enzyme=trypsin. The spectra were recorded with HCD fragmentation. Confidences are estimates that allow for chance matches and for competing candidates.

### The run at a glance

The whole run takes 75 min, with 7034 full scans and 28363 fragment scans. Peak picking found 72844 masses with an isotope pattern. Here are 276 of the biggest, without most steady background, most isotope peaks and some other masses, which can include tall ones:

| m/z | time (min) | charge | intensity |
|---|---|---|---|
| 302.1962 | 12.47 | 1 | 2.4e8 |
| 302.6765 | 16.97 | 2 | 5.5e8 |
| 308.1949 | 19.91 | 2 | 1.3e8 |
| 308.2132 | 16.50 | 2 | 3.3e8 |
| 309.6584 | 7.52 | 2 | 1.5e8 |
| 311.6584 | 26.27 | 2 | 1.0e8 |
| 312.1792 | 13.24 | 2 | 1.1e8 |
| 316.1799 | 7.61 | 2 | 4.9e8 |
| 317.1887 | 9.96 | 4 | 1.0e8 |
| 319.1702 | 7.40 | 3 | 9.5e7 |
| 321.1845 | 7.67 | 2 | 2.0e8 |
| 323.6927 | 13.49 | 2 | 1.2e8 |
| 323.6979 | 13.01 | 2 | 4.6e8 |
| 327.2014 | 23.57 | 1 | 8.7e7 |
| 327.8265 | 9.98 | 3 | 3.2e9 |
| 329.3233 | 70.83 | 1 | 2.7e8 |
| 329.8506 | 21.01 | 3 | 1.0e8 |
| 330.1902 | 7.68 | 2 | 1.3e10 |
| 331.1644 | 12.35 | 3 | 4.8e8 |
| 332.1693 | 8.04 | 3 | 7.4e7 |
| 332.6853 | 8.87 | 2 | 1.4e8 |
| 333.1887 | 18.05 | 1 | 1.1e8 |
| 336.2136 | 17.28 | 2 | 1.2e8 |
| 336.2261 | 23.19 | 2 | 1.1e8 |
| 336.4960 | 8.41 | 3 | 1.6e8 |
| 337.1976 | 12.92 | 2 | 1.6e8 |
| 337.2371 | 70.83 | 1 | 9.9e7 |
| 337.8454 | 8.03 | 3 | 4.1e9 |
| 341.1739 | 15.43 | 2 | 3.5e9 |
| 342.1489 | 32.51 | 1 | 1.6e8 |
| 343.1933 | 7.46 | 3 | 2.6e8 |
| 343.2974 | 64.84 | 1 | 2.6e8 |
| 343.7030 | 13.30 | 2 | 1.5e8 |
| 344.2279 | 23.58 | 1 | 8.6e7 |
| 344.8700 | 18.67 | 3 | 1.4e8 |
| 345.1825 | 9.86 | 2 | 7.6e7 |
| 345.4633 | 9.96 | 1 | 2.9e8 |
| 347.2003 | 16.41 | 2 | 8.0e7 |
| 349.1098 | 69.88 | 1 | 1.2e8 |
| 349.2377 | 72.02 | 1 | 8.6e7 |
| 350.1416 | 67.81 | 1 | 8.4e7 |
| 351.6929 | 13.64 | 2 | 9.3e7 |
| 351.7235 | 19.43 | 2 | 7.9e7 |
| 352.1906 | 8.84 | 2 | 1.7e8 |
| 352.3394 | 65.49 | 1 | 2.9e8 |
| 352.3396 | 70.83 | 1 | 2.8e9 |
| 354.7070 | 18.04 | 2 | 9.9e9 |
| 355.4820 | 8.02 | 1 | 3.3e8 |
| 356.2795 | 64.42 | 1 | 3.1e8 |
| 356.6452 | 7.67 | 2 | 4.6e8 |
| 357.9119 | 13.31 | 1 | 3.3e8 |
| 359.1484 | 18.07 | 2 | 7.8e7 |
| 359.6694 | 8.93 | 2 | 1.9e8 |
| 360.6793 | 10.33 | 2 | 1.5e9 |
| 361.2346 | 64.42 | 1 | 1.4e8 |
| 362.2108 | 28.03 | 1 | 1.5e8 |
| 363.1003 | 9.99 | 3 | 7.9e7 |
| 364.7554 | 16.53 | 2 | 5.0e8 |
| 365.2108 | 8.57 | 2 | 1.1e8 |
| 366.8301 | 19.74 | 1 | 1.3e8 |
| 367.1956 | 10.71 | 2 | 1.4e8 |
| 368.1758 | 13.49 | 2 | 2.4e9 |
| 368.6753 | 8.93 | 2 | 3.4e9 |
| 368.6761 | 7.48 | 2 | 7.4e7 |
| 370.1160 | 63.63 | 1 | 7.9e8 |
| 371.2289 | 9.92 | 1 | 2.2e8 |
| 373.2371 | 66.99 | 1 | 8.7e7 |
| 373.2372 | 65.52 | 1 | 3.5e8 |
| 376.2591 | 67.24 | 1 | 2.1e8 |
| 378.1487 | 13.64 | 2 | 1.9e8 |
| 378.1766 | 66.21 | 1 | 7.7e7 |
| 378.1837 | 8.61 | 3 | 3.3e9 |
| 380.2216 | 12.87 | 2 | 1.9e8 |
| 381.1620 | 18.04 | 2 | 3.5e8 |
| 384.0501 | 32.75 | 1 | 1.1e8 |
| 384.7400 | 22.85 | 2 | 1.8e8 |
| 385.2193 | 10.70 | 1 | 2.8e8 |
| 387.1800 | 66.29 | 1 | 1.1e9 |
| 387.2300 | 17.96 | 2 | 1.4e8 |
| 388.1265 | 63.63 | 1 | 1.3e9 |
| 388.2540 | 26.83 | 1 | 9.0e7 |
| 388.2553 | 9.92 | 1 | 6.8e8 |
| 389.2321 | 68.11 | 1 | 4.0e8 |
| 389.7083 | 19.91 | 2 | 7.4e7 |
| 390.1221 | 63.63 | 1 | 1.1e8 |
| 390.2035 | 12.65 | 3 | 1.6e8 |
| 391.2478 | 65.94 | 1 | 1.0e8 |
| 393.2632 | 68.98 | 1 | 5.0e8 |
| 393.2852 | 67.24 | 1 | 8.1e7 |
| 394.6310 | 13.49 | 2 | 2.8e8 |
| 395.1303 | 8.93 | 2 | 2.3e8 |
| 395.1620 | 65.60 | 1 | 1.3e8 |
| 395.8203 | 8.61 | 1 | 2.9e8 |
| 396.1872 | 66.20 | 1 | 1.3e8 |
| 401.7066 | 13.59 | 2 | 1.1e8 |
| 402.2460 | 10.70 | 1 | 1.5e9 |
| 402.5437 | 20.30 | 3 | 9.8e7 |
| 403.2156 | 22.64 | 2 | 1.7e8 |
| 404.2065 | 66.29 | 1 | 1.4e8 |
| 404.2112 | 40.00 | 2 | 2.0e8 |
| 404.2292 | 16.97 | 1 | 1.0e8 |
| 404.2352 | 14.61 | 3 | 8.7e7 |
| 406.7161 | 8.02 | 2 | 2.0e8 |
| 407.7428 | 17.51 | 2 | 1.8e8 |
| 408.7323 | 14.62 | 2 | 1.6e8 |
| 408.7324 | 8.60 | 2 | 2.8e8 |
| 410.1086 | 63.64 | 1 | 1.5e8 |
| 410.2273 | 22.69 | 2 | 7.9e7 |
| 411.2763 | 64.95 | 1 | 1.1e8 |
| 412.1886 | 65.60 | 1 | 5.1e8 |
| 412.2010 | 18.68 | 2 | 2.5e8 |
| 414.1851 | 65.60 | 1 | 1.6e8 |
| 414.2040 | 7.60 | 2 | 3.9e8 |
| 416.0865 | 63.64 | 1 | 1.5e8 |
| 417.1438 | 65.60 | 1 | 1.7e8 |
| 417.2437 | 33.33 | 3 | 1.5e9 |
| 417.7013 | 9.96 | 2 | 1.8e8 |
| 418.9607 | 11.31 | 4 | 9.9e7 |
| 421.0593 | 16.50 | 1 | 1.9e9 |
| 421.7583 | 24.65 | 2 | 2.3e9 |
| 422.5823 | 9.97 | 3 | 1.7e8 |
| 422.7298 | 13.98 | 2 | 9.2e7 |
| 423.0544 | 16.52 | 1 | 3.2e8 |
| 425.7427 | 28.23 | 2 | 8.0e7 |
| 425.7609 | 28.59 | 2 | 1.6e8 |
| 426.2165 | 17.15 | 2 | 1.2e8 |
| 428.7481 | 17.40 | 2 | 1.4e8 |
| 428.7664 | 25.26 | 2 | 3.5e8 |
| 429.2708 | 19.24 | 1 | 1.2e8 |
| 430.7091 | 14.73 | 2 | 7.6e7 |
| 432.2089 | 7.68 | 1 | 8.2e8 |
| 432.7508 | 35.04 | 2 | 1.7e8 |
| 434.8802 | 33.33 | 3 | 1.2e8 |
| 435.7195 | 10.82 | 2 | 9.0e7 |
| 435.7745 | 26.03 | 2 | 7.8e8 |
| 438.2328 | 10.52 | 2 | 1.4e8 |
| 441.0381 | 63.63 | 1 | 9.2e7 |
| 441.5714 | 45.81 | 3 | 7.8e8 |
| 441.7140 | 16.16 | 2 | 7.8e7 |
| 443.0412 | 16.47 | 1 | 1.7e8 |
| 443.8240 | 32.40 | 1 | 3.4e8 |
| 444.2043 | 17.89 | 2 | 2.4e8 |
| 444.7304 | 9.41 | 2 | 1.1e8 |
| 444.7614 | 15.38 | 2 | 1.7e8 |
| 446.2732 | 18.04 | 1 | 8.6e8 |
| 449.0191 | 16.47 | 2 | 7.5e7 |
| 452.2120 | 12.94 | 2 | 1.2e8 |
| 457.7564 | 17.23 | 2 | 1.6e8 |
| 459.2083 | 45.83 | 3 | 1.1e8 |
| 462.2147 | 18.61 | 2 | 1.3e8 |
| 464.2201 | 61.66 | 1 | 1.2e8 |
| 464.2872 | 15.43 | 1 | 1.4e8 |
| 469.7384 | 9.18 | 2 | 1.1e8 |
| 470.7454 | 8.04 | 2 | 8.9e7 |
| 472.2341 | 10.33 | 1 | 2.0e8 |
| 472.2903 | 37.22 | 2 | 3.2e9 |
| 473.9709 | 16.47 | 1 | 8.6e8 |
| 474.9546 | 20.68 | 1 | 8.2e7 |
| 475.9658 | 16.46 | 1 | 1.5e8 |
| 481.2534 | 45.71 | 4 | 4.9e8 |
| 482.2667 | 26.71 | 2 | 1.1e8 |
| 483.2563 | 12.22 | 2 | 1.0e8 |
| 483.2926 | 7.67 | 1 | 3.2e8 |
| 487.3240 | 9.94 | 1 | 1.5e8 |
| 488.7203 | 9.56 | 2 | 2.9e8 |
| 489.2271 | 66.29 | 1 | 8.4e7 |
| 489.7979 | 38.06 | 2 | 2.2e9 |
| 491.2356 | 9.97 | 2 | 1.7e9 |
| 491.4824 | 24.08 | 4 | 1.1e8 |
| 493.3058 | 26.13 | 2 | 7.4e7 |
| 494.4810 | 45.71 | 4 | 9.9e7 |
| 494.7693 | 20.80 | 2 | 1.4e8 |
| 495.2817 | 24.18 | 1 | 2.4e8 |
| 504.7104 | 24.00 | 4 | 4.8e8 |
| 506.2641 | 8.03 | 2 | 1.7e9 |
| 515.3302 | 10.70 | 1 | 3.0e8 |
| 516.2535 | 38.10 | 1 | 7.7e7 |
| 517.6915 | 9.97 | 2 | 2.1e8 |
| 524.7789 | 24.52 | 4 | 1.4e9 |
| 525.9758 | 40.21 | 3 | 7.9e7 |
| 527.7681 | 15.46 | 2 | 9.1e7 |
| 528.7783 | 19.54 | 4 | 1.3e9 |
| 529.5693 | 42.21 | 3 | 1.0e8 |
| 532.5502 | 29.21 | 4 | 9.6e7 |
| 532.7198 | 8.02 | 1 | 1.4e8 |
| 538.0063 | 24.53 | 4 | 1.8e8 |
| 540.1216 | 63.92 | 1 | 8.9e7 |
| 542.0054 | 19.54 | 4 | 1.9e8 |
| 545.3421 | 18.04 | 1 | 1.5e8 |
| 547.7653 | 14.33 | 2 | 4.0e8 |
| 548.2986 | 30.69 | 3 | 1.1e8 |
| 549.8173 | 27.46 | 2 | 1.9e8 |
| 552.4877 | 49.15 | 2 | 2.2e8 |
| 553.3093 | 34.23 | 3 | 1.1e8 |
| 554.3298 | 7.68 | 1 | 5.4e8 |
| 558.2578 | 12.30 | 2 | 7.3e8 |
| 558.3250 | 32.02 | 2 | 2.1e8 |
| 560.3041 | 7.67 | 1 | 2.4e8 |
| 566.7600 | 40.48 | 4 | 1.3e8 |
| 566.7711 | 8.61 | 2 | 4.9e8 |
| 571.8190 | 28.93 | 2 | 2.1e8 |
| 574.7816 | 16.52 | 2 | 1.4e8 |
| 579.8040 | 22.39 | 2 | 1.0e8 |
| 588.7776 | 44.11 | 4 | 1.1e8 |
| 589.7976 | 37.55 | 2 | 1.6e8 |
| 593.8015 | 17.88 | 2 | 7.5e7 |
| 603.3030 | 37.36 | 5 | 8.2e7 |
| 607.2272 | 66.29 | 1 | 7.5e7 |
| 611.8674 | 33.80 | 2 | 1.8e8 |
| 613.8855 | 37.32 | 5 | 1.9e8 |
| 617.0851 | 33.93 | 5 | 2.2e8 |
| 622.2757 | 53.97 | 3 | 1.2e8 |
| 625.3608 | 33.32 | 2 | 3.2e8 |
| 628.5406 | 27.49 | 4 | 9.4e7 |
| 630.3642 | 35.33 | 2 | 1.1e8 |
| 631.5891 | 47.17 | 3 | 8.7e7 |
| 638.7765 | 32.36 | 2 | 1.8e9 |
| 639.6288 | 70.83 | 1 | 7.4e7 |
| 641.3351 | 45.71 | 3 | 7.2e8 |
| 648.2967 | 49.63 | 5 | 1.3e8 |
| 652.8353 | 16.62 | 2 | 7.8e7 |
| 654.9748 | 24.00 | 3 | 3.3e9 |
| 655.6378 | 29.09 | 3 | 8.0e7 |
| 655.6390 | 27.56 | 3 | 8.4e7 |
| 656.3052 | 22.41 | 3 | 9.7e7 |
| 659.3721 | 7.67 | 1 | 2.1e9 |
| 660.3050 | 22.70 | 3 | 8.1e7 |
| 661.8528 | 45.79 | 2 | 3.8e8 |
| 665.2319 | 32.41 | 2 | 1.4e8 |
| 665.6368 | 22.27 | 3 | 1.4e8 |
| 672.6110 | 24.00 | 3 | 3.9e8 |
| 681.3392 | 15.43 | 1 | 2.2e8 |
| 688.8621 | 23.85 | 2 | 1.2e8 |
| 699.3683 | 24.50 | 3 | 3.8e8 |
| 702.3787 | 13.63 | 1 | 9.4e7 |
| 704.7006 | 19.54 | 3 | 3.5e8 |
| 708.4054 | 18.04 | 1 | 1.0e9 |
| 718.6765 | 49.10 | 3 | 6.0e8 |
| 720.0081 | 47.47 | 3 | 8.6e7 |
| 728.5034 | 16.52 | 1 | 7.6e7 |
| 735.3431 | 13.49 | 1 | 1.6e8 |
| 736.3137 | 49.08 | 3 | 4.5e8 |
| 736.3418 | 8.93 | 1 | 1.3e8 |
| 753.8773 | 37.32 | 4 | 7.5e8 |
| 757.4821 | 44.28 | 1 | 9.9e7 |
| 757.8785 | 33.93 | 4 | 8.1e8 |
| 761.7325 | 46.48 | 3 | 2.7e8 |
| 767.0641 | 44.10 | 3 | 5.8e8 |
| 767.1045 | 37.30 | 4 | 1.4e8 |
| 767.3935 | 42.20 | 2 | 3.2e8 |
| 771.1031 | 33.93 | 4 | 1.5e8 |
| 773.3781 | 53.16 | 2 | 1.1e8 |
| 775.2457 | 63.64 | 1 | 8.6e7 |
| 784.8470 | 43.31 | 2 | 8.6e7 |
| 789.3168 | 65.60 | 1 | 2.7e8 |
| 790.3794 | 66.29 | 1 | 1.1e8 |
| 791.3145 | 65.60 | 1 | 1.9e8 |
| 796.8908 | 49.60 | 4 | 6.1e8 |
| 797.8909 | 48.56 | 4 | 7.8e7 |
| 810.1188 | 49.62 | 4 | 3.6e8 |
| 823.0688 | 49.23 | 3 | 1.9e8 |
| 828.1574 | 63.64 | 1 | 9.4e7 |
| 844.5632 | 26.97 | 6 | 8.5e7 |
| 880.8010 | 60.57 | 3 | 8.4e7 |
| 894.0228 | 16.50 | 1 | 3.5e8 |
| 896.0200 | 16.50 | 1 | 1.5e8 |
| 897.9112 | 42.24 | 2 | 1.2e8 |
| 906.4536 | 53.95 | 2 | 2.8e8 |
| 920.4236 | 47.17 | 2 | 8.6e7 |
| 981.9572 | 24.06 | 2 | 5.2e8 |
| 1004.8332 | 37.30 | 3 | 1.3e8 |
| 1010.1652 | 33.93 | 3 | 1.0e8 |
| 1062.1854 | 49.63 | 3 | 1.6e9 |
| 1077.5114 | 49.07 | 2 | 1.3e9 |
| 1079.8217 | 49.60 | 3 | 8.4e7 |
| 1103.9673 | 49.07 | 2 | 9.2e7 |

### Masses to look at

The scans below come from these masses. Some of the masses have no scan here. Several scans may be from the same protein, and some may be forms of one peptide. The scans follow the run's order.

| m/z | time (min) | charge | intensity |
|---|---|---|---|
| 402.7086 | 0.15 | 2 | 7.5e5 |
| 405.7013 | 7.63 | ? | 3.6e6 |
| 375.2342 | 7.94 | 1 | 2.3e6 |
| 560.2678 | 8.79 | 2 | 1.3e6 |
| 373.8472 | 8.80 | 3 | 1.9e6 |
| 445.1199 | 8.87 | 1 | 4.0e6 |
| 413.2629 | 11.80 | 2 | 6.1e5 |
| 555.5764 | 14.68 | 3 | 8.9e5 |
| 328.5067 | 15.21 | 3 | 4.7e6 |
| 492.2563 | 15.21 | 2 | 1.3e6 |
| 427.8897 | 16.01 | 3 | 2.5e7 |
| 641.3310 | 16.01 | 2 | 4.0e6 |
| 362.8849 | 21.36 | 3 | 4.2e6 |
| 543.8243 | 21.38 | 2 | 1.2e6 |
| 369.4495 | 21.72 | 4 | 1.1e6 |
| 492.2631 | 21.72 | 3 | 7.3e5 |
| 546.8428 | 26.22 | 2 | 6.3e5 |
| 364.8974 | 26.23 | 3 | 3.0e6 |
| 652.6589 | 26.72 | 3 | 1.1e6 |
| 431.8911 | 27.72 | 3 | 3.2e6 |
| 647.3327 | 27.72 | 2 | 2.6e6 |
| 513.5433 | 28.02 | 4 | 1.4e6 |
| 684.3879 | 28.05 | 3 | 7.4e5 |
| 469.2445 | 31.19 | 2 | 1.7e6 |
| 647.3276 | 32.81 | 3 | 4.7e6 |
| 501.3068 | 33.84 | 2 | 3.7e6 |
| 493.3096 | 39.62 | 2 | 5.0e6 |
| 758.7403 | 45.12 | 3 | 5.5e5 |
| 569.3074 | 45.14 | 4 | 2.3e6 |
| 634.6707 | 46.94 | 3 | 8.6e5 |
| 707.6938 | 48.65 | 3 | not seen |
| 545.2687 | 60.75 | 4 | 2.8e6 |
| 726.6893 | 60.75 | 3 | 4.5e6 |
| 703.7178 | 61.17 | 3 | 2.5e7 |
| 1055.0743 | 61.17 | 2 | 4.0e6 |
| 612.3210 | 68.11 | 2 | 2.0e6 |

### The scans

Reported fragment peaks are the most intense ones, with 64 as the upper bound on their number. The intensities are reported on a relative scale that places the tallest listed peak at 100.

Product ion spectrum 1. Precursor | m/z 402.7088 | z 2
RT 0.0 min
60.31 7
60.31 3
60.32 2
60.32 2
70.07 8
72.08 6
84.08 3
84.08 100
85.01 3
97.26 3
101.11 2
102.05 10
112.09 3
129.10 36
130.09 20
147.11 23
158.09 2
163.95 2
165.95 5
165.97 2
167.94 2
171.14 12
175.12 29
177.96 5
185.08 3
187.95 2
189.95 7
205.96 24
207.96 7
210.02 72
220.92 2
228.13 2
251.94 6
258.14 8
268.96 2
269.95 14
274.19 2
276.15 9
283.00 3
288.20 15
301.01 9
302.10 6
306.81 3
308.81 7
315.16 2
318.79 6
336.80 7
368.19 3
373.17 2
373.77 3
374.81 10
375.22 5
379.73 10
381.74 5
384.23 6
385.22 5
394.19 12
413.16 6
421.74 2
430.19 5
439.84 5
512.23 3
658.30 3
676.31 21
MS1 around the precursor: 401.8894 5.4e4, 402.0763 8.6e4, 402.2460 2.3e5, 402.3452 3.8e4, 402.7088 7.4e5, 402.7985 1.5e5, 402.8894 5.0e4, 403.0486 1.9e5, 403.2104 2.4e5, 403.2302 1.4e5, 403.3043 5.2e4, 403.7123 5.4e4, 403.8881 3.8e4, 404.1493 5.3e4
Match: KGEDVEK (prob. 99%)
Marked peaks: [(72.08, "imm V"), (84.08, "imm K-NH3"), (101.11, "a(1)"), (102.05, "imm E"), (129.10, "y(1)-H2O"), (130.09, "y(1)-NH3"), (147.11, "y(1)"), (258.14, "y(2)-H2O"), (276.15, "y(2)"), (302.10, "GED internal"), (315.16, "b(3)"), (375.22, "y(3)"), (394.19, "precursor-NH3^2"), (413.16, "b(4)-NH3"), (430.19, "b(4)"), (512.23, "b(5)-NH3"), (658.30, "b(6)"), (676.31, "y(6)")]

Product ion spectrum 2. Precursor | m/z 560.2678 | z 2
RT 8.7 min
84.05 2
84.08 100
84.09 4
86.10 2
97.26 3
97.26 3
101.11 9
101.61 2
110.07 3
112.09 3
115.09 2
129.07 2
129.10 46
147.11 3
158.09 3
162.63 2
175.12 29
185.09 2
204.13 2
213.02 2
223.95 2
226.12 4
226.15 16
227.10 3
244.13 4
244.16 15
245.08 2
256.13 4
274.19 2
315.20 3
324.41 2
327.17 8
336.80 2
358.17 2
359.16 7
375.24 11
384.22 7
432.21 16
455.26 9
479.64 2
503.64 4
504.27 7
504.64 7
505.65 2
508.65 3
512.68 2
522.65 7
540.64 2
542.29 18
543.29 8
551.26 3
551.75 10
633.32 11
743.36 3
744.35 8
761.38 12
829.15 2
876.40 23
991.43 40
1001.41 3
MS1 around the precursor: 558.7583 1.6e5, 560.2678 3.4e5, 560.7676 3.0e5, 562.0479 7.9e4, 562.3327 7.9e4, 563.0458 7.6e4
Match: KDDQEETVR (prob. 99%)
Marked peaks: [(84.05, "imm E-H2O"), (84.08, "imm K-NH3"), (101.11, "a(1)"), (112.09, "imm R-NH3"), (158.09, "y(1)-NH3"), (175.12, "y(1)"), (226.12, "b(2)-H2O"), (227.10, "b(2)-NH3"), (244.13, "b(2)"), (274.19, "y(2)"), (359.16, "b(3)"), (375.24, "y(3)"), (504.27, "y(4)"), (551.26, "precursor-H2O^2"), (551.75, "precursor-NH3^2"), (633.32, "y(5)"), (743.36, "y(6)-H2O"), (744.35, "y(6)-NH3"), (761.38, "y(6)"), (876.40, "y(7)"), (991.43, "y(8)")]

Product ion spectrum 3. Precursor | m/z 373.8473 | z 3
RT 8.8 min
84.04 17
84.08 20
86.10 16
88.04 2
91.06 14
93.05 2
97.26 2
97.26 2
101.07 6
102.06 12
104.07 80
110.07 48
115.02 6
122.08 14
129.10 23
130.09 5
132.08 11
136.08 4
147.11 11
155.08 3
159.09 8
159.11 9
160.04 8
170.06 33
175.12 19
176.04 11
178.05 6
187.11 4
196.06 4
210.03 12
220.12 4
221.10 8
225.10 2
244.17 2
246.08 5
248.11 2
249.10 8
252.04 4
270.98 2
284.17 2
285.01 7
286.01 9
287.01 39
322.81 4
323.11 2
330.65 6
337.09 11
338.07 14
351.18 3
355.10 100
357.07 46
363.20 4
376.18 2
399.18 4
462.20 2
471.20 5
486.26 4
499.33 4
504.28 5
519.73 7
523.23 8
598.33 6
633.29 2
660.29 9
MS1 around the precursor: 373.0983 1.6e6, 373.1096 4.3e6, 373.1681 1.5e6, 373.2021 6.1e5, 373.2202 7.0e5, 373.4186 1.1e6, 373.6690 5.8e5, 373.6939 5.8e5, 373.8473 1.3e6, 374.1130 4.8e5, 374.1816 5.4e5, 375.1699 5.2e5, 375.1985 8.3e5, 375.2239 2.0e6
Match: KDDQEETVR (prob. 85%) or none of these (prob. 15%)
Marked peaks: [(84.04, "imm E-H2O"), (84.08, "imm K-NH3"), (88.04, "imm D"), (101.07, "imm Q"), (102.06, "imm E"), (175.12, "y(1)"), (486.26, "y(4)-H2O"), (504.28, "y(4)")]

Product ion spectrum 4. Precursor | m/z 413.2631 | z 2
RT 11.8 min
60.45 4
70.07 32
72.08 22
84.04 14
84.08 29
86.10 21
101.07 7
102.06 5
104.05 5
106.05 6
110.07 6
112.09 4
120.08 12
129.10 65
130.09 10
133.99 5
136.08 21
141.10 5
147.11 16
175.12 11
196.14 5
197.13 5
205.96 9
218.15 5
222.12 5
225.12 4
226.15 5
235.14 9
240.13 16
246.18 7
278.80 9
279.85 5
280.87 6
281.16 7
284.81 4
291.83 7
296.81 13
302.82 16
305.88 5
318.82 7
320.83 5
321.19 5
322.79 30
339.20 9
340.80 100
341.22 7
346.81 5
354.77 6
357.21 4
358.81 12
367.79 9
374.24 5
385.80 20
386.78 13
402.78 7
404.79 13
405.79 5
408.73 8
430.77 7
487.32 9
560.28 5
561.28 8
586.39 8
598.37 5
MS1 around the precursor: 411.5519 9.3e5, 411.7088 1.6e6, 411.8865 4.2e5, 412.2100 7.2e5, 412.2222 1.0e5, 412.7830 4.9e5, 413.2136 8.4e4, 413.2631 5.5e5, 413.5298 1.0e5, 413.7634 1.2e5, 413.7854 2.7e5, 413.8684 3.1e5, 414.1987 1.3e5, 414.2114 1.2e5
Match: (pyro)-QKVIQVK (prob. 99%)
Marked peaks: [(72.08, "imm V"), (84.04, "a(1)"), (84.08, "imm K-NH3"), (86.10, "imm L/I"), (101.07, "imm Q"), (129.10, "y(1)-H2O"), (130.09, "y(1)-NH3"), (147.11, "y(1)"), (222.12, "b(2)-H2O"), (240.13, "b(2)"), (246.18, "y(2)"), (321.19, "b(3)-H2O"), (339.20, "b(3)"), (341.22, "VIQ internal"), (357.21, "y(3)-NH3"), (374.24, "y(3)"), (487.32, "y(4)"), (586.39, "y(5)")]

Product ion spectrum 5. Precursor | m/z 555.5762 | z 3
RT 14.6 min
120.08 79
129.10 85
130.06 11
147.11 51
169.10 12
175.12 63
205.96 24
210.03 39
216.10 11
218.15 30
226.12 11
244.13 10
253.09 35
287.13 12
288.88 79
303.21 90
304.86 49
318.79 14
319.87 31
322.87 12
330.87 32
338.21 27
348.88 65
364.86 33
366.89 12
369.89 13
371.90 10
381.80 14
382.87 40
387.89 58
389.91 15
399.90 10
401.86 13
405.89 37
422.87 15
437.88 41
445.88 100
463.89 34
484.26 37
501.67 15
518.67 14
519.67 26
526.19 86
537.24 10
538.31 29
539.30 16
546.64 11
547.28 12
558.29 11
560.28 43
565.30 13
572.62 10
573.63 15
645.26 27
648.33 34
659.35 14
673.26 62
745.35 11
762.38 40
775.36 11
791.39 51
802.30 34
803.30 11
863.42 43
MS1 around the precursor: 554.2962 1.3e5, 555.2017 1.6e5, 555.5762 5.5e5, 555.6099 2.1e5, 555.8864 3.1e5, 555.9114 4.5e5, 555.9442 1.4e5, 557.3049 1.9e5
Match: HDASDFDTQTEDKR (prob. 99%)
Marked peaks: [(120.08, "imm F"), (175.12, "y(1)"), (253.09, "b(2)"), (303.21, "y(2)"), (526.19, "b(5)"), (547.28, "y(4)"), (645.26, "a(6)"), (648.33, "y(5)"), (673.26, "b(6)")]

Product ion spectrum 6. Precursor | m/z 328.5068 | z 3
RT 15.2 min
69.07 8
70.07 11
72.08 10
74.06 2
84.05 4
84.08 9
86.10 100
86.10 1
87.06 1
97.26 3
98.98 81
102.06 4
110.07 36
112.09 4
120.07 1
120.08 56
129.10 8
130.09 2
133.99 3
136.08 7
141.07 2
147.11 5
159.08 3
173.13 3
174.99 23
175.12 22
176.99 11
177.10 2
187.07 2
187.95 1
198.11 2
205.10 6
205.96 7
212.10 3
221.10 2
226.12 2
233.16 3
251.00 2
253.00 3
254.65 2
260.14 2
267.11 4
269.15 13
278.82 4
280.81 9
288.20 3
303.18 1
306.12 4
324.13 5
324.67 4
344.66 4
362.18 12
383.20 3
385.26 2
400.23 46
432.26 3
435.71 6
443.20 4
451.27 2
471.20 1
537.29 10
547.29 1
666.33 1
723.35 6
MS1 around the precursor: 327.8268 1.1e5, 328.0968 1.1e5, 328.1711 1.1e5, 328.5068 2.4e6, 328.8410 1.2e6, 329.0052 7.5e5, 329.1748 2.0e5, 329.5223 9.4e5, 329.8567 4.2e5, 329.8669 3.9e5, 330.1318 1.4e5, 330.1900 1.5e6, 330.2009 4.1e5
Match: IFGEHPQR (prob. 99%)
Marked peaks: [(70.07, "imm P"), (84.05, "imm E-H2O"), (86.10, "imm L/I"), (102.06, "imm E"), (110.07, "imm H"), (112.09, "imm R-NH3"), (120.08, "imm F"), (159.08, "GE-CO internal"), (175.12, "y(1)"), (177.10, "FG-CO internal"), (187.07, "GE internal"), (205.10, "FG internal"), (226.12, "PQ internal"), (233.16, "a(2)"), (267.11, "EH internal"), (269.15, "y(4)^2"), (303.18, "y(2)"), (306.12, "GEH-H2O internal"), (324.13, "GEH internal"), (324.67, "y(5)-H2O^2"), (362.18, "y(6)^2"), (383.20, "y(3)-NH3"), (400.23, "y(3)"), (435.71, "y(7)^2"), (471.20, "FGEH internal"), (537.29, "y(4)"), (666.33, "y(5)"), (723.35, "y(6)")]

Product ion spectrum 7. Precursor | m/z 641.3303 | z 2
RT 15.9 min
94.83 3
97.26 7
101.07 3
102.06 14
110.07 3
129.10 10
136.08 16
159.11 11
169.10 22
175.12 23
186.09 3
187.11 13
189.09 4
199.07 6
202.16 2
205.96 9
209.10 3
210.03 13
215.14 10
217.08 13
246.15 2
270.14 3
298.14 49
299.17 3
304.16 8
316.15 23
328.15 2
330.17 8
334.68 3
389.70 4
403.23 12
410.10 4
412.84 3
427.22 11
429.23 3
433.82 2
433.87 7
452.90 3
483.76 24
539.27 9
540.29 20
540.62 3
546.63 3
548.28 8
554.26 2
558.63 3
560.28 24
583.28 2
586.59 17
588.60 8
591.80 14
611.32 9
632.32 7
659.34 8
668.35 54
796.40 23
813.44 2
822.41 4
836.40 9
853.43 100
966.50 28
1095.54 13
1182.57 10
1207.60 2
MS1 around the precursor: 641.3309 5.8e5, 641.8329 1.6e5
Match: VSELGQGAHVER (prob. 99%)
Marked peaks: [(101.07, "imm Q"), (102.06, "imm E"), (110.07, "imm H"), (159.11, "a(2)"), (169.10, "b(2)-H2O"), (175.12, "y(1)"), (186.09, "GQ internal"), (187.11, "b(2)"), (189.09, "SE-CO internal"), (199.07, "SE-H2O internal"), (209.10, "AH internal"), (217.08, "SE internal"), (298.14, "b(3)-H2O"), (299.17, "LGQ internal"), (304.16, "y(2)"), (316.15, "b(3)"), (330.17, "SEL internal"), (334.68, "y(6)^2"), (389.70, "y(7)-H2O^2"), (403.23, "y(3)"), (427.22, "y(8)^2"), (429.23, "b(4)"), (483.76, "y(9)^2"), (539.27, "y(10)-H2O^2"), (540.29, "y(4)"), (548.28, "y(10)^2"), (583.28, "y(11)-NH3^2"), (591.80, "y(11)^2"), (611.32, "y(5)"), (632.32, "precursor-H2O^2"), (668.35, "y(6)"), (796.40, "y(7)"), (836.40, "y(8)-NH3"), (853.43, "y(8)"), (966.50, "y(9)"), (1095.54, "y(10)")]

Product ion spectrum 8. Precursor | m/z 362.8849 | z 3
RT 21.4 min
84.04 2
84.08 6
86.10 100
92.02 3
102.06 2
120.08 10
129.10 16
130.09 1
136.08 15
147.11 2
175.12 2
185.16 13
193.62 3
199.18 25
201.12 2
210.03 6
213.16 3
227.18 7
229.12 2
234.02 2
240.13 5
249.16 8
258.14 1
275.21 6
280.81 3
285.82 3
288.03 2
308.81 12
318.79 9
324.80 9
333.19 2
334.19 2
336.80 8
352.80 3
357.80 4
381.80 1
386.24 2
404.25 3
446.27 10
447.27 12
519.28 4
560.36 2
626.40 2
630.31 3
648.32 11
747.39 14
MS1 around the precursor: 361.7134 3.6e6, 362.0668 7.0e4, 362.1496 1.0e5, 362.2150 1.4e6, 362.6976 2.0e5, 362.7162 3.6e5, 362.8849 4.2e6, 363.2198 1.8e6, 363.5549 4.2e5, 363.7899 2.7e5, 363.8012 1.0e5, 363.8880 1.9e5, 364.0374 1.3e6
Match: ILIVEDEKK (prob. 99%)
Marked peaks: [(84.04, "imm E-H2O"), (84.08, "imm K-NH3"), (86.10, "imm L/I"), (102.06, "imm E"), (129.10, "y(1)-H2O"), (130.09, "y(1)-NH3"), (147.11, "y(1)"), (185.16, "IV-CO internal"), (193.62, "y(3)-H2O^2"), (199.18, "a(2)"), (201.12, "VE-CO internal"), (213.16, "IV internal"), (227.18, "b(2)"), (229.12, "VE internal"), (240.13, "EK-H2O internal"), (258.14, "EK internal"), (275.21, "y(2)"), (386.24, "y(3)-H2O"), (404.25, "y(3)"), (519.28, "y(4)"), (630.31, "y(5)-H2O"), (648.32, "y(5)"), (747.39, "y(6)")]

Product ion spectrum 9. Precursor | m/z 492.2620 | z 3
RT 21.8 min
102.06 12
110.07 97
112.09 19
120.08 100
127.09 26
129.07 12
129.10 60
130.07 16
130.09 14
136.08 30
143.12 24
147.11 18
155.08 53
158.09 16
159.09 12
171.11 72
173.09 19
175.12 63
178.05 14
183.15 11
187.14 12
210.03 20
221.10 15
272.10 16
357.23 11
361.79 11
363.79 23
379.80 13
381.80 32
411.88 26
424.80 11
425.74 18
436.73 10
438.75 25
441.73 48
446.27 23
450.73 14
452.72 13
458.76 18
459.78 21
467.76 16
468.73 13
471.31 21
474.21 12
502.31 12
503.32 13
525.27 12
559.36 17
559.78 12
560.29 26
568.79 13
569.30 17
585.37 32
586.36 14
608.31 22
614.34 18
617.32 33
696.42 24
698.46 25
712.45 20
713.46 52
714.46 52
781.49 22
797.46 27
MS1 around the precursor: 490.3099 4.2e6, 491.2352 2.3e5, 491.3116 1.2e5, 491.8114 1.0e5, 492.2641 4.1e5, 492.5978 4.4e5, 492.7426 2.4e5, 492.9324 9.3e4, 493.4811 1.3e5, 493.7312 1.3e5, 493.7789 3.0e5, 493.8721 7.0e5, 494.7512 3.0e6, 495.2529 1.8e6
Match: LGAPSN(deam)HTHLALSR (prob. 98%)
Marked peaks: [(110.07, "imm H"), (112.09, "imm R-NH3"), (143.12, "a(2)"), (158.09, "y(1)-NH3"), (171.11, "b(2)"), (175.12, "y(1)"), (411.88, "y(11)^3"), (446.27, "y(4)"), (458.76, "y(8)-H2O^2"), (467.76, "y(8)^2"), (525.27, "y(9)^2"), (559.36, "y(5)"), (559.78, "y(10)-H2O^2"), (560.29, "y(10)-NH3^2"), (568.79, "y(10)^2"), (569.30, "y(10)^2 iso1"), (608.31, "y(11)-H2O^2"), (617.32, "y(11)^2"), (696.42, "y(6)"), (797.46, "y(7)")]

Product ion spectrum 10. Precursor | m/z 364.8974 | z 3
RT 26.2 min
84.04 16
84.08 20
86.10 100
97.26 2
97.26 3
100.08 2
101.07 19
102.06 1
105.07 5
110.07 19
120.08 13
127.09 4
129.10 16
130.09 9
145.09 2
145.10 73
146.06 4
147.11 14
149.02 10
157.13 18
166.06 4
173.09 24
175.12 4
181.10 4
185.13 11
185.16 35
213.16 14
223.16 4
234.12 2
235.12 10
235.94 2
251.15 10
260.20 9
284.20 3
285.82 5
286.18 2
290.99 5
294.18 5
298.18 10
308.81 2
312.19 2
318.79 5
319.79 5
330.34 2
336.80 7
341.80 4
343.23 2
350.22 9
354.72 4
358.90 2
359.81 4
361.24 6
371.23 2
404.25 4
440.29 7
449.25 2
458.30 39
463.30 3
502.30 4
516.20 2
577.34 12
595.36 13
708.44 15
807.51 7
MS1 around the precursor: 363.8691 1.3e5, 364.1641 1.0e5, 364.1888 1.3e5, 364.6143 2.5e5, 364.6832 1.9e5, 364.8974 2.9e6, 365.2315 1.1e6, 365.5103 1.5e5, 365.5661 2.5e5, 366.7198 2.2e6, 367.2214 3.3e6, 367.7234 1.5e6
Match: TALVIHPTLK (prob. 99%)
Marked peaks: [(84.08, "imm K-NH3"), (86.10, "imm L/I"), (110.07, "imm H"), (129.10, "y(1)-H2O"), (130.09, "y(1)-NH3"), (145.10, "a(2)"), (147.11, "y(1)"), (157.13, "AL-CO internal"), (173.09, "b(2)"), (185.13, "AL internal"), (185.16, "LV-CO internal"), (213.16, "LV internal"), (223.16, "IH-CO internal"), (235.12, "HP internal"), (251.15, "IH internal"), (260.20, "y(2)"), (284.20, "ALV internal"), (286.18, "b(3)"), (294.18, "PTL-H2O internal"), (298.18, "y(5)^2"), (312.19, "PTL internal"), (343.23, "y(3)-H2O"), (350.22, "VIH internal"), (354.72, "y(6)^2"), (358.90, "precursor-H2O^3"), (361.24, "y(3)"), (404.25, "y(7)^2"), (440.29, "y(4)-H2O"), (449.25, "IHPT internal"), (458.30, "y(4)"), (463.30, "LVIH internal"), (577.34, "y(5)-H2O"), (595.36, "y(5)"), (708.44, "y(6)"), (807.51, "y(7)")]

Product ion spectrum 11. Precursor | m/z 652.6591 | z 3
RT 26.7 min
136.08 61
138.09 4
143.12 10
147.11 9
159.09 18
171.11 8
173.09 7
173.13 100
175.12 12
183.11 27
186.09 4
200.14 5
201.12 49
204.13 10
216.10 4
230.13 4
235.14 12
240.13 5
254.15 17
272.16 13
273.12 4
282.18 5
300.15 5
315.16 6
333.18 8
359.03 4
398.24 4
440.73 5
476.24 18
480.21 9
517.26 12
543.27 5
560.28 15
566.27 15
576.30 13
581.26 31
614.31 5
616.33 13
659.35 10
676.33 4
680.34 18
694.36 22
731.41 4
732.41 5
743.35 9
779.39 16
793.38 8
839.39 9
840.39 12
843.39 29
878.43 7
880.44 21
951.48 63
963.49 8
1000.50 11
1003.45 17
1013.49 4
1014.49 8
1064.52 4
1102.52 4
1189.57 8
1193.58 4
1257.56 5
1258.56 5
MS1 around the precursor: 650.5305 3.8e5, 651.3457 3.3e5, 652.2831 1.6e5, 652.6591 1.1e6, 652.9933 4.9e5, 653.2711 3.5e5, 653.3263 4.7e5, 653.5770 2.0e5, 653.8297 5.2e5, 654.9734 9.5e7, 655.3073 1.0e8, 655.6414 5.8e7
Match: not identified

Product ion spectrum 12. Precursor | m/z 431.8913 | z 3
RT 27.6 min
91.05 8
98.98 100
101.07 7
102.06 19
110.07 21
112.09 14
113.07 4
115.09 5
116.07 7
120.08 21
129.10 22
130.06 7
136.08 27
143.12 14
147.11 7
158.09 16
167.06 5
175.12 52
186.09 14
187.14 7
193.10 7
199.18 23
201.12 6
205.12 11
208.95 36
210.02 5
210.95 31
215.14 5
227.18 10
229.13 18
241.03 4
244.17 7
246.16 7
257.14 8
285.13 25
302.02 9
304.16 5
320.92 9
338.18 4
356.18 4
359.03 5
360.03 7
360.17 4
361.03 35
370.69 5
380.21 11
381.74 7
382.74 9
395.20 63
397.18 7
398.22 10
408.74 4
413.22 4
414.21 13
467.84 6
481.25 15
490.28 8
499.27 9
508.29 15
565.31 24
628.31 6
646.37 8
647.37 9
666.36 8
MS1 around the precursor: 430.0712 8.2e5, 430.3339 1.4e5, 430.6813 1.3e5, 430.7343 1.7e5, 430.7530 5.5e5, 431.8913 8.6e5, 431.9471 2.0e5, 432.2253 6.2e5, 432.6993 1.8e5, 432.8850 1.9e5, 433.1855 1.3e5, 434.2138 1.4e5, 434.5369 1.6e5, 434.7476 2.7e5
Match: HFITETGIGYR (prob. 99%)
Marked peaks: [(102.06, "imm E"), (110.07, "imm H"), (112.09, "imm R-NH3"), (120.08, "imm F"), (136.08, "imm Y"), (158.09, "y(1)-NH3"), (175.12, "y(1)"), (257.14, "a(2)"), (285.13, "b(2)"), (338.18, "y(2)"), (356.18, "b(6)-H2O^2"), (380.21, "b(3)-H2O"), (395.20, "y(3)"), (398.22, "b(3)"), (481.25, "b(4)-H2O"), (490.28, "y(4)-H2O"), (499.27, "b(4)"), (508.29, "y(4)"), (565.31, "y(5)"), (628.31, "b(5)"), (666.36, "y(6)")]

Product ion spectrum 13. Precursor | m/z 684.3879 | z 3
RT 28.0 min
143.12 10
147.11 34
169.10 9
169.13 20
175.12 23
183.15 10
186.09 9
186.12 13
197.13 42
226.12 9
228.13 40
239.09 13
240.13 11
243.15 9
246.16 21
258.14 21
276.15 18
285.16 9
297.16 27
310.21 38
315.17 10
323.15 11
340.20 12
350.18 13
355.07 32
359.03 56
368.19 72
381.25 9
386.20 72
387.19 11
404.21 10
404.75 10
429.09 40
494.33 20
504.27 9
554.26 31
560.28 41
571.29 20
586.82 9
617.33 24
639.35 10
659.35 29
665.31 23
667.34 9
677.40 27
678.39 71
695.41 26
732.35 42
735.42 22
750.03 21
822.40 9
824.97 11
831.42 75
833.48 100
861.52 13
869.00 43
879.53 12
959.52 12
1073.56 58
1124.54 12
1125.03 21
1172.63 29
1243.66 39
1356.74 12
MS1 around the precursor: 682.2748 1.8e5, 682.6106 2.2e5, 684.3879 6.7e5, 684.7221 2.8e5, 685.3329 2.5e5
Match: none found

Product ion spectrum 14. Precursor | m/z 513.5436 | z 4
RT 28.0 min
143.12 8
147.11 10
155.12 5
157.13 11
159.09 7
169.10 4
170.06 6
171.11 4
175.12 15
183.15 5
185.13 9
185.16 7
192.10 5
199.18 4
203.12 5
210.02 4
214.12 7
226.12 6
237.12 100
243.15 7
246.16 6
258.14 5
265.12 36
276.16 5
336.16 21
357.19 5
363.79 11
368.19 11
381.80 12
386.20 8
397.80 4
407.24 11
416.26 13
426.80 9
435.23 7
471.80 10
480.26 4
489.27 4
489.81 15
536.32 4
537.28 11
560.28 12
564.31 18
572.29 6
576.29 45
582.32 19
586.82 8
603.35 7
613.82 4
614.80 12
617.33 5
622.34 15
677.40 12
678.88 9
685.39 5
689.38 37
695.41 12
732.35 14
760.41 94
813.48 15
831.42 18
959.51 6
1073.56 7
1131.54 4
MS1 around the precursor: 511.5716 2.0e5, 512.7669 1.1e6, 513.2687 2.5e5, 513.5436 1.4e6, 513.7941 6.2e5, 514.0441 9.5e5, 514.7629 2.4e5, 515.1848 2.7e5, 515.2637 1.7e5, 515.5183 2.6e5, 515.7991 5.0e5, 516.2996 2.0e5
Match: unidentified

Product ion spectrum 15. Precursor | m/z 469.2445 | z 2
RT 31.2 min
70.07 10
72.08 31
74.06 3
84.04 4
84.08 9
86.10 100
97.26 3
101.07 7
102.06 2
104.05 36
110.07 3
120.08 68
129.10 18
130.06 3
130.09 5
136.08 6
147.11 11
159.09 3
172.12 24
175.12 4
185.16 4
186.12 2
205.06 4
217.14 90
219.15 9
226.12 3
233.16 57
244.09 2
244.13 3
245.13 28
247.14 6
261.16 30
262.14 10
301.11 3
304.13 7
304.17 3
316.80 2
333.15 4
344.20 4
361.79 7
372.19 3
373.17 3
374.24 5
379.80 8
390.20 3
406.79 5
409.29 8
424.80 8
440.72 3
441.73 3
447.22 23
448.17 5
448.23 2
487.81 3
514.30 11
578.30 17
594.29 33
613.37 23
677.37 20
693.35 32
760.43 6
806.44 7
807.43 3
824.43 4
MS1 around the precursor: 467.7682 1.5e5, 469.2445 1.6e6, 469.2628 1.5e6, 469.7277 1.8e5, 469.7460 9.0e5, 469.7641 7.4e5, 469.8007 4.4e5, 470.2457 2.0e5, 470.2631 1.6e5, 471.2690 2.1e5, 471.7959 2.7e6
Match: MLVFGQDK (prob. 99%)
Marked peaks: [(72.08, "imm V"), (84.04, "imm Q-NH3"), (84.08, "imm K-NH3"), (86.10, "imm L/I"), (101.07, "imm Q"), (104.05, "imm M"), (120.08, "imm F"), (129.10, "y(1)-H2O"), (130.09, "y(1)-NH3"), (147.11, "y(1)"), (217.14, "a(2)"), (219.15, "VF-CO internal"), (244.09, "QD internal"), (244.13, "y(2)-H2O"), (245.13, "b(2)"), (247.14, "VF internal"), (262.14, "y(2)"), (301.11, "GQD internal"), (304.17, "VFG internal"), (333.15, "FGQ internal"), (344.20, "b(3)"), (372.19, "y(3)-H2O"), (373.17, "y(3)-NH3"), (390.20, "y(3)"), (447.22, "y(4)"), (594.29, "y(5)"), (693.35, "y(6)"), (806.44, "y(7)")]

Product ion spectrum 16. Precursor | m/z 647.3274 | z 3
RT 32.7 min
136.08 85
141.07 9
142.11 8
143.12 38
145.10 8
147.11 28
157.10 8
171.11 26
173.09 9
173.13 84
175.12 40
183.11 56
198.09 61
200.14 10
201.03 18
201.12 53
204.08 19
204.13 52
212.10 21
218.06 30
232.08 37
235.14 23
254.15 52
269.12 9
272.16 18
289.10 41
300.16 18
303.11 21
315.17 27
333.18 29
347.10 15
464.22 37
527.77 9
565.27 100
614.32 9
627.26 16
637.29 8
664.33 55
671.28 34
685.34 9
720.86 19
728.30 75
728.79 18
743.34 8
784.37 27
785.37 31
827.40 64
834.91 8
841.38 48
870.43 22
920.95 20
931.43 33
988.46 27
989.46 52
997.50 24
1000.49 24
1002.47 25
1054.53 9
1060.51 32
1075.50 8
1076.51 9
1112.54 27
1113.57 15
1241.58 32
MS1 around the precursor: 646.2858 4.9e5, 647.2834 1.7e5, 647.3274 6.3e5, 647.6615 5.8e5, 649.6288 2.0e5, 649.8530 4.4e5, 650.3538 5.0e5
Match: no confident match

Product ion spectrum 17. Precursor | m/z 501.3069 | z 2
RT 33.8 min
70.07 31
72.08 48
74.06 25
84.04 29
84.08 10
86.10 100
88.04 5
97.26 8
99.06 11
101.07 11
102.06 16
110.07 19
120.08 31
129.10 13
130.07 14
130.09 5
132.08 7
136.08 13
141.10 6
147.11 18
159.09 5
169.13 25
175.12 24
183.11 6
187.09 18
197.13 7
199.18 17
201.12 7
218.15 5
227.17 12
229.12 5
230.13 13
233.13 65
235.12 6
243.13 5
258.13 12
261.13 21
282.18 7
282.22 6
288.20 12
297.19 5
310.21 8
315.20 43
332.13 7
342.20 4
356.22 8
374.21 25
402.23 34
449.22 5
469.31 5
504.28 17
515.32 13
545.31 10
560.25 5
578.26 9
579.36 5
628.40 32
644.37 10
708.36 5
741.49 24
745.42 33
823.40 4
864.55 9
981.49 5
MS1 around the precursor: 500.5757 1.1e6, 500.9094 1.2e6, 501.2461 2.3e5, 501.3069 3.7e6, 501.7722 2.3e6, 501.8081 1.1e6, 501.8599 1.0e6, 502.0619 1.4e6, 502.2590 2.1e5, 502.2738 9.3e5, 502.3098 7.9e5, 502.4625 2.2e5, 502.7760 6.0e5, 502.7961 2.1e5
Match: M(ox)LILISPAK (prob. 99%)
Marked peaks: [(70.07, "imm P"), (84.08, "imm K-NH3"), (86.10, "imm L/I"), (129.10, "y(1)-H2O"), (130.09, "y(1)-NH3"), (147.11, "y(1)"), (197.13, "b(2)-CH4SO"), (199.18, "LI-CO internal"), (201.12, "y(2)-NH3"), (218.15, "y(2)"), (227.17, "LI internal"), (233.13, "a(2)"), (261.13, "b(2)"), (297.19, "y(3)-H2O"), (310.21, "b(3)-CH4SO"), (315.20, "y(3)"), (374.21, "b(3)"), (402.23, "y(4)"), (469.31, "precursor-CH4SO^2"), (515.32, "y(5)"), (628.40, "y(6)"), (741.49, "y(7)")]

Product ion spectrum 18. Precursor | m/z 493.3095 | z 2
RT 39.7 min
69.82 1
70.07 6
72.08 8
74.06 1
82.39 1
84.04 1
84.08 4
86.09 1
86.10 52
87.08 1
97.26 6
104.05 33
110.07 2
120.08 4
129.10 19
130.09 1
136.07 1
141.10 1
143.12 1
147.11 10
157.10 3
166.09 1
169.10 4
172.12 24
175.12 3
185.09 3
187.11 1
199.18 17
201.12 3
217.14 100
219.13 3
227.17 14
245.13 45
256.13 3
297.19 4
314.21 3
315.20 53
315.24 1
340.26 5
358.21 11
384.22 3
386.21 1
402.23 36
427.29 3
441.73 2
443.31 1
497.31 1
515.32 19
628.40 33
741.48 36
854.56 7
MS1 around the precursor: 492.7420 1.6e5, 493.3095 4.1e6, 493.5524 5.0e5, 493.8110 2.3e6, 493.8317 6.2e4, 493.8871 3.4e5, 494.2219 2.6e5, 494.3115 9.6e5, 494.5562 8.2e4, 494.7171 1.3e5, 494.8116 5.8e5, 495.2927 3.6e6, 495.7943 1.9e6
Against scan 17, the neutral mass is about 15.99 Da lighter. The peaks in common include scan 17's y(1), y(3), y(4), y(5), y(6) and y(7). Moved by the same mass: that scan's b(2) to 245.13, b(3) to 358.21.
Match: MLILISPAK (prob. 99%)
Marked peaks: [(70.07, "imm P"), (84.08, "imm K-NH3"), (86.10, "imm L/I"), (104.05, "imm M"), (129.10, "y(1)-H2O"), (130.09, "y(1)-NH3"), (141.10, "PA-CO internal"), (147.11, "y(1)"), (157.10, "SP-CO internal"), (169.10, "PA internal"), (185.09, "SP internal"), (199.18, "LI-CO internal"), (201.12, "y(2)-NH3"), (217.14, "a(2)"), (227.17, "LI internal"), (245.13, "b(2)"), (256.13, "SPA internal"), (297.19, "y(3)-H2O"), (314.21, "LIS internal"), (315.20, "y(3)"), (340.26, "LIL internal"), (358.21, "b(3)"), (384.22, "y(4)-H2O"), (402.23, "y(4)"), (427.29, "ILIS internal"), (497.31, "y(5)-H2O"), (515.32, "y(5)"), (628.40, "y(6)"), (741.48, "y(7)")]

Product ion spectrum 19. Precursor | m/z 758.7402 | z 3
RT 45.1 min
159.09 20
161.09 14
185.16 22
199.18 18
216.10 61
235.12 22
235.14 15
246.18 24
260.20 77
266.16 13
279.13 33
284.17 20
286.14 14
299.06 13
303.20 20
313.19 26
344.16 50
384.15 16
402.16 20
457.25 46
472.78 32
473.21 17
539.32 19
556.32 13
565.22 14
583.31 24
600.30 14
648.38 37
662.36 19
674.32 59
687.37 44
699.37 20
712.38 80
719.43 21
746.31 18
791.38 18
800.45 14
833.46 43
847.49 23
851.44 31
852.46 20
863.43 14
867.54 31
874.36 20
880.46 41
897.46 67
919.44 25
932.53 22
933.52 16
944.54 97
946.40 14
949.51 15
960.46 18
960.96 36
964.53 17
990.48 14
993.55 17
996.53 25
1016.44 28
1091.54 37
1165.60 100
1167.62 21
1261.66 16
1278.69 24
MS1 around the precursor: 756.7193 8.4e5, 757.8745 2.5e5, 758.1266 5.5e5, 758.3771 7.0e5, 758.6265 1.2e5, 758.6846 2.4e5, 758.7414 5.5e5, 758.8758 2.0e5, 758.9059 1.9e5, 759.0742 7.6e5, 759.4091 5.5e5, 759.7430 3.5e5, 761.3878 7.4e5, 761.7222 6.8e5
Match: TNVPHIFAIGDIVGQPM(ox)LAHK (prob. 90%)
Marked peaks: [(216.10, "b(2)"), (266.16, "y(2)-H2O"), (284.17, "y(2)"), (286.14, "IGD internal"), (648.38, "y(6)-CH4SO"), (662.36, "b(6)"), (712.38, "y(6)"), (833.46, "y(8)-CH4SO"), (880.46, "b(8)"), (897.46, "y(8)"), (932.53, "y(9)-CH4SO"), (993.55, "b(9)"), (996.53, "y(9)"), (1165.60, "b(11)"), (1261.66, "b(12)-NH3"), (1278.69, "b(12)")]

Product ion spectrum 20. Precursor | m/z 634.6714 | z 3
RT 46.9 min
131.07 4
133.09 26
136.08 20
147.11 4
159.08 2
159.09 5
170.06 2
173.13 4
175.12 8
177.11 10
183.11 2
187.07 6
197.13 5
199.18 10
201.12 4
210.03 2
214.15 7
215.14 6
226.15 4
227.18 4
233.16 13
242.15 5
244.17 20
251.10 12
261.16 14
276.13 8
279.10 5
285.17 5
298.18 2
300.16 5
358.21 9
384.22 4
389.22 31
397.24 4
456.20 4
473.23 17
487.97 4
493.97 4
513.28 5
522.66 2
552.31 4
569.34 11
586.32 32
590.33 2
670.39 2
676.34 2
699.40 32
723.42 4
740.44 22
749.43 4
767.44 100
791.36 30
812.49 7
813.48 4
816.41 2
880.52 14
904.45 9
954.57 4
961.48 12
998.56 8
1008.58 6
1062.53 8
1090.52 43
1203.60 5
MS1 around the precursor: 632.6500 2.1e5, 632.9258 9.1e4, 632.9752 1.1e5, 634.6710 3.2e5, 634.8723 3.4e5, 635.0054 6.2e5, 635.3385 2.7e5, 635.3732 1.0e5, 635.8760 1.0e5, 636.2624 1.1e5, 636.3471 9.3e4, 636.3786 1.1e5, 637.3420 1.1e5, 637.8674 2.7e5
Match: DYLRQDIGEILIDNPK (prob. 99%)
Marked peaks: [(136.08, "imm Y"), (147.11, "y(1)"), (159.08, "GE-CO internal"), (187.07, "GE internal"), (199.18, "IL-CO internal"), (226.15, "y(2)-H2O"), (227.18, "IL internal"), (244.17, "y(2)"), (251.10, "a(2)"), (279.10, "b(2)"), (300.16, "IGE internal"), (358.21, "y(3)"), (456.20, "y(4)-NH3"), (473.23, "y(4)"), (513.28, "LRQD internal"), (586.32, "y(5)"), (676.34, "b(5)"), (699.40, "y(6)"), (791.36, "b(6)"), (812.49, "y(7)"), (904.45, "b(7)"), (961.48, "b(8)"), (998.56, "y(9)"), (1090.52, "b(9)"), (1203.60, "b(10)")]
Likely also present: LFQLPTPPLSR/2 at m/z 634.87, with y(1) 175.12, b(2) 261.16, b(3) 389.22, y(5) 569.34, y(6) 670.39, y(7) 767.44, y(8) 880.52, y(9) 1008.58

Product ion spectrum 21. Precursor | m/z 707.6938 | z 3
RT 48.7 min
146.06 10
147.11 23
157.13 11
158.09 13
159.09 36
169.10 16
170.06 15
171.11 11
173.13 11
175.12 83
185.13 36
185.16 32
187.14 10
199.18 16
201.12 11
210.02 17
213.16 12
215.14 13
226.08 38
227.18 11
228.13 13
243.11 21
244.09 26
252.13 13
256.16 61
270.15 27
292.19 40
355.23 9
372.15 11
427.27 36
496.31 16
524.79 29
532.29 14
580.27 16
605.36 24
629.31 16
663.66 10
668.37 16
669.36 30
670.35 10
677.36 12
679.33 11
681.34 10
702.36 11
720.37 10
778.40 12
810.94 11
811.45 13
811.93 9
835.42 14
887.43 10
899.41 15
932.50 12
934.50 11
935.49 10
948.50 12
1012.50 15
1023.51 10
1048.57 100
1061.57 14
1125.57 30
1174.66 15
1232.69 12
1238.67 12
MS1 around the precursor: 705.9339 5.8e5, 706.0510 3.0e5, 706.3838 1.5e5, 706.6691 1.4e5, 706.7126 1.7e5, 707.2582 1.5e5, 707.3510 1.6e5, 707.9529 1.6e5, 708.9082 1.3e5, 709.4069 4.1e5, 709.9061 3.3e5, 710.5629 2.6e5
Match: (ac)-SNQEPATILLIDDHPM(ox)LR (prob. 99%)
Marked peaks: [(158.09, "y(1)-NH3"), (175.12, "y(1)"), (226.08, "b(2)-H2O"), (244.09, "b(2)"), (252.13, "PAT-H2O internal"), (270.15, "PAT internal"), (372.15, "b(3)"), (532.29, "y(4)"), (605.36, "y(5)-CH4SO"), (669.36, "y(5)"), (810.94, "y(14)^2"), (811.45, "y(14)^2 iso1"), (835.42, "b(15)-NH3^2"), (899.41, "y(7)"), (1012.50, "y(8)"), (1061.57, "y(9)-CH4SO"), (1125.57, "y(9)"), (1174.66, "y(10)-CH4SO"), (1238.67, "y(10)")]

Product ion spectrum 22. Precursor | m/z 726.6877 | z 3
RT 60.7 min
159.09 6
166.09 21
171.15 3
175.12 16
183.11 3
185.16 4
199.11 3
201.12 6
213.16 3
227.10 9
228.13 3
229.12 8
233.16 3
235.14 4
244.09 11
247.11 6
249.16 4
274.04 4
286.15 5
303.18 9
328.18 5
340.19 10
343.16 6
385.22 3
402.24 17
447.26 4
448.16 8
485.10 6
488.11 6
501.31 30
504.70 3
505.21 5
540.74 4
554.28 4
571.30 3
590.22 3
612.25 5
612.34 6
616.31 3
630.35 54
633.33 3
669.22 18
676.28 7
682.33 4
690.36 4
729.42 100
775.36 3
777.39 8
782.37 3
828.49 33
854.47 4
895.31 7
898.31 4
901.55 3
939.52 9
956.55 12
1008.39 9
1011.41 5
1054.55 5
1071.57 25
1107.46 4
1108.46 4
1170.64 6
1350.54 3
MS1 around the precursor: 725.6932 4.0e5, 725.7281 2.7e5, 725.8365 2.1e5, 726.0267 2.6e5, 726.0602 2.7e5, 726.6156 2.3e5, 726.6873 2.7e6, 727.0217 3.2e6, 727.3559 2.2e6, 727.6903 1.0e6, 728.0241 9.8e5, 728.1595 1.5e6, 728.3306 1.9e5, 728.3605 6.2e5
Match: VM(ox)GQALPELVDQVVEVVQR and an iron(III) ion in place of three protons (+52.911 Da), position not fixed by the fragments (prob. 90%)
Marked peaks: [(175.12, "y(1)"), (183.11, "b(2)-CH4SO"), (185.16, "LV-CO internal"), (201.12, "VE-CO internal"), (213.16, "LV internal"), (228.13, "QV internal"), (229.12, "VE internal"), (244.09, "DQ internal"), (247.11, "b(2)"), (286.15, "y(2)-NH3"), (303.18, "y(2)"), (328.18, "LVD internal"), (343.16, "VDQ internal"), (385.22, "y(3)-NH3"), (402.24, "y(3)"), (501.31, "y(4)"), (612.34, "y(5)-H2O"), (616.31, "b(6)"), (630.35, "y(5)"), (729.42, "y(6)"), (828.49, "y(7)"), (895.31, "b(8)"), (939.52, "y(8)-NH3"), (956.55, "y(8)"), (1008.39, "b(9)"), (1054.55, "y(9)-NH3"), (1071.57, "y(9)"), (1107.46, "b(10)"), (1108.46, "b(10) iso1"), (1170.64, "y(10)"), (1350.54, "b(12)")]

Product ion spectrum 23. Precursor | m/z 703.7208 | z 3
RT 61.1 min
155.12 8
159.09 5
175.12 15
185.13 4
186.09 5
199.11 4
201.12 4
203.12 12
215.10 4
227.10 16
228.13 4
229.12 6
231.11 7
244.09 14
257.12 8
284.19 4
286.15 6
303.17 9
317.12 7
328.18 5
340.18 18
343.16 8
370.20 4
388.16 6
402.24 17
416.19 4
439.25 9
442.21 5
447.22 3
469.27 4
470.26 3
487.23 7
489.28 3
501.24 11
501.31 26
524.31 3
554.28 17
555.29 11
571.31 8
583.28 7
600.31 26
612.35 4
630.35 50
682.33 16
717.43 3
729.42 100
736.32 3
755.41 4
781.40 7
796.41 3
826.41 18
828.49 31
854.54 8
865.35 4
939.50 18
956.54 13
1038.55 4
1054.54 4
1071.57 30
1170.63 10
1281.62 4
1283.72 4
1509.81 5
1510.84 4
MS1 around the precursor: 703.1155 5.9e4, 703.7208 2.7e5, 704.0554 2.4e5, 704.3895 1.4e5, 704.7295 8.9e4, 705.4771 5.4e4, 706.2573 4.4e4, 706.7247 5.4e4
Compared with scan 22, this peptide measures about 68.90 Da lighter. The peaks in common include scan 22's y(3), y(4), y(5), y(6), y(7), y(8), y(9) and y(10). Moved by the same mass: that scan's b(8) to 826.41, b(10) to 1038.55.
Match: VMGQALPELVDQVVEVVQR (prob. 99%)
Marked peaks: [(175.12, "y(1)"), (185.13, "AL internal"), (186.09, "GQ internal"), (199.11, "PE-CO internal"), (201.12, "VE-CO internal"), (203.12, "a(2)"), (215.10, "VD internal"), (227.10, "PE internal"), (228.13, "QV internal"), (229.12, "VE internal"), (231.11, "b(2)"), (244.09, "DQ internal"), (257.12, "GQA internal"), (286.15, "y(2)-NH3"), (303.17, "y(2)"), (317.12, "MGQ internal"), (328.18, "LVD internal"), (340.18, "LPE internal"), (343.16, "VDQ internal"), (370.20, "GQAL internal"), (388.16, "MGQA internal"), (402.24, "y(3)"), (416.19, "b(4)"), (439.25, "PELV internal"), (487.23, "b(5)"), (501.31, "y(4)"), (554.28, "PELVD internal"), (583.28, "b(6)-NH3"), (600.31, "b(6)"), (612.35, "y(5)-H2O"), (630.35, "y(5)"), (682.33, "PELVDQ internal"), (729.42, "y(6)"), (755.41, "y(13)^2"), (826.41, "b(8)"), (828.49, "y(7)"), (956.54, "y(8)"), (1038.55, "b(10)"), (1054.54, "y(9)-NH3"), (1071.57, "y(9)"), (1170.63, "y(10)"), (1283.72, "y(11)"), (1509.81, "y(13)")]

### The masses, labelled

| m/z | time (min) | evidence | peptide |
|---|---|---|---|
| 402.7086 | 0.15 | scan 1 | KGEDVEK |
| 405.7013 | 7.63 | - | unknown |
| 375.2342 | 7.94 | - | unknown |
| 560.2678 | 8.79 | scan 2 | KDDQEETVR |
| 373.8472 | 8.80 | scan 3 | KDDQEETVR |
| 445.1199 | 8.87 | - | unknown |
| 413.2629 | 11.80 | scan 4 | (pyro)-QKVIQVK |
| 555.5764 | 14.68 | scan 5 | HDASDFDTQTEDKR |
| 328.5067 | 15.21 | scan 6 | IFGEHPQR |
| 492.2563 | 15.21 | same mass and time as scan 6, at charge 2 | IFGEHPQR |
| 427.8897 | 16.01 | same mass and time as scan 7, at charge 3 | VSELGQGAHVER |
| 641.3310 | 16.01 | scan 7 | VSELGQGAHVER |
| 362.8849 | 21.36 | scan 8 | ILIVEDEKK |
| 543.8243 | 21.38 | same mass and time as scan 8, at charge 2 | ILIVEDEKK |
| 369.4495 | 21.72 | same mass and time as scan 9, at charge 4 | LGAPSN(deam)HTHLALSR |
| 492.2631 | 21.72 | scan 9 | LGAPSN(deam)HTHLALSR |
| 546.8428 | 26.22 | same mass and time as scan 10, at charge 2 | TALVIHPTLK |
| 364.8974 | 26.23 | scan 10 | TALVIHPTLK |
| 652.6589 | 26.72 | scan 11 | unknown |
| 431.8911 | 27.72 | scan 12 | HFITETGIGYR |
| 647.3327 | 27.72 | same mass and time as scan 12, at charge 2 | HFITETGIGYR |
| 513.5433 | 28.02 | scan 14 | unknown |
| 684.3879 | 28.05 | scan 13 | unknown |
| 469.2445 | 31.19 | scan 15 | MLVFGQDK |
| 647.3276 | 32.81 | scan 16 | unknown |
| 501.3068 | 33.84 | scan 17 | M(ox)LILISPAK |
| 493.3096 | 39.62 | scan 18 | MLILISPAK |
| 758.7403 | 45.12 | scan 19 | TNVPHIFAIGDIVGQPM(ox)LAHK |
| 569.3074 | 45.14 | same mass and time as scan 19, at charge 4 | TNVPHIFAIGDIVGQPM(ox)LAHK |
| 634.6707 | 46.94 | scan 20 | DYLRQDIGEILIDNPK |
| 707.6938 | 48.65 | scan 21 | (ac)-SNQEPATILLIDDHPM(ox)LR |
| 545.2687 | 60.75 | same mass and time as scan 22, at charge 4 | VM(ox)GQALPELVDQVVEVVQR plus an iron(III) ion in place of three protons (+52.911 Da), site not determined |
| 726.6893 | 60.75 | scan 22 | VM(ox)GQALPELVDQVVEVVQR + an iron(III) ion in place of three protons (+52.911 Da) (site open) |
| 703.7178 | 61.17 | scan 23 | VMGQALPELVDQVVEVVQR |
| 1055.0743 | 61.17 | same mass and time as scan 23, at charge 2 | VMGQALPELVDQVVEVVQR |
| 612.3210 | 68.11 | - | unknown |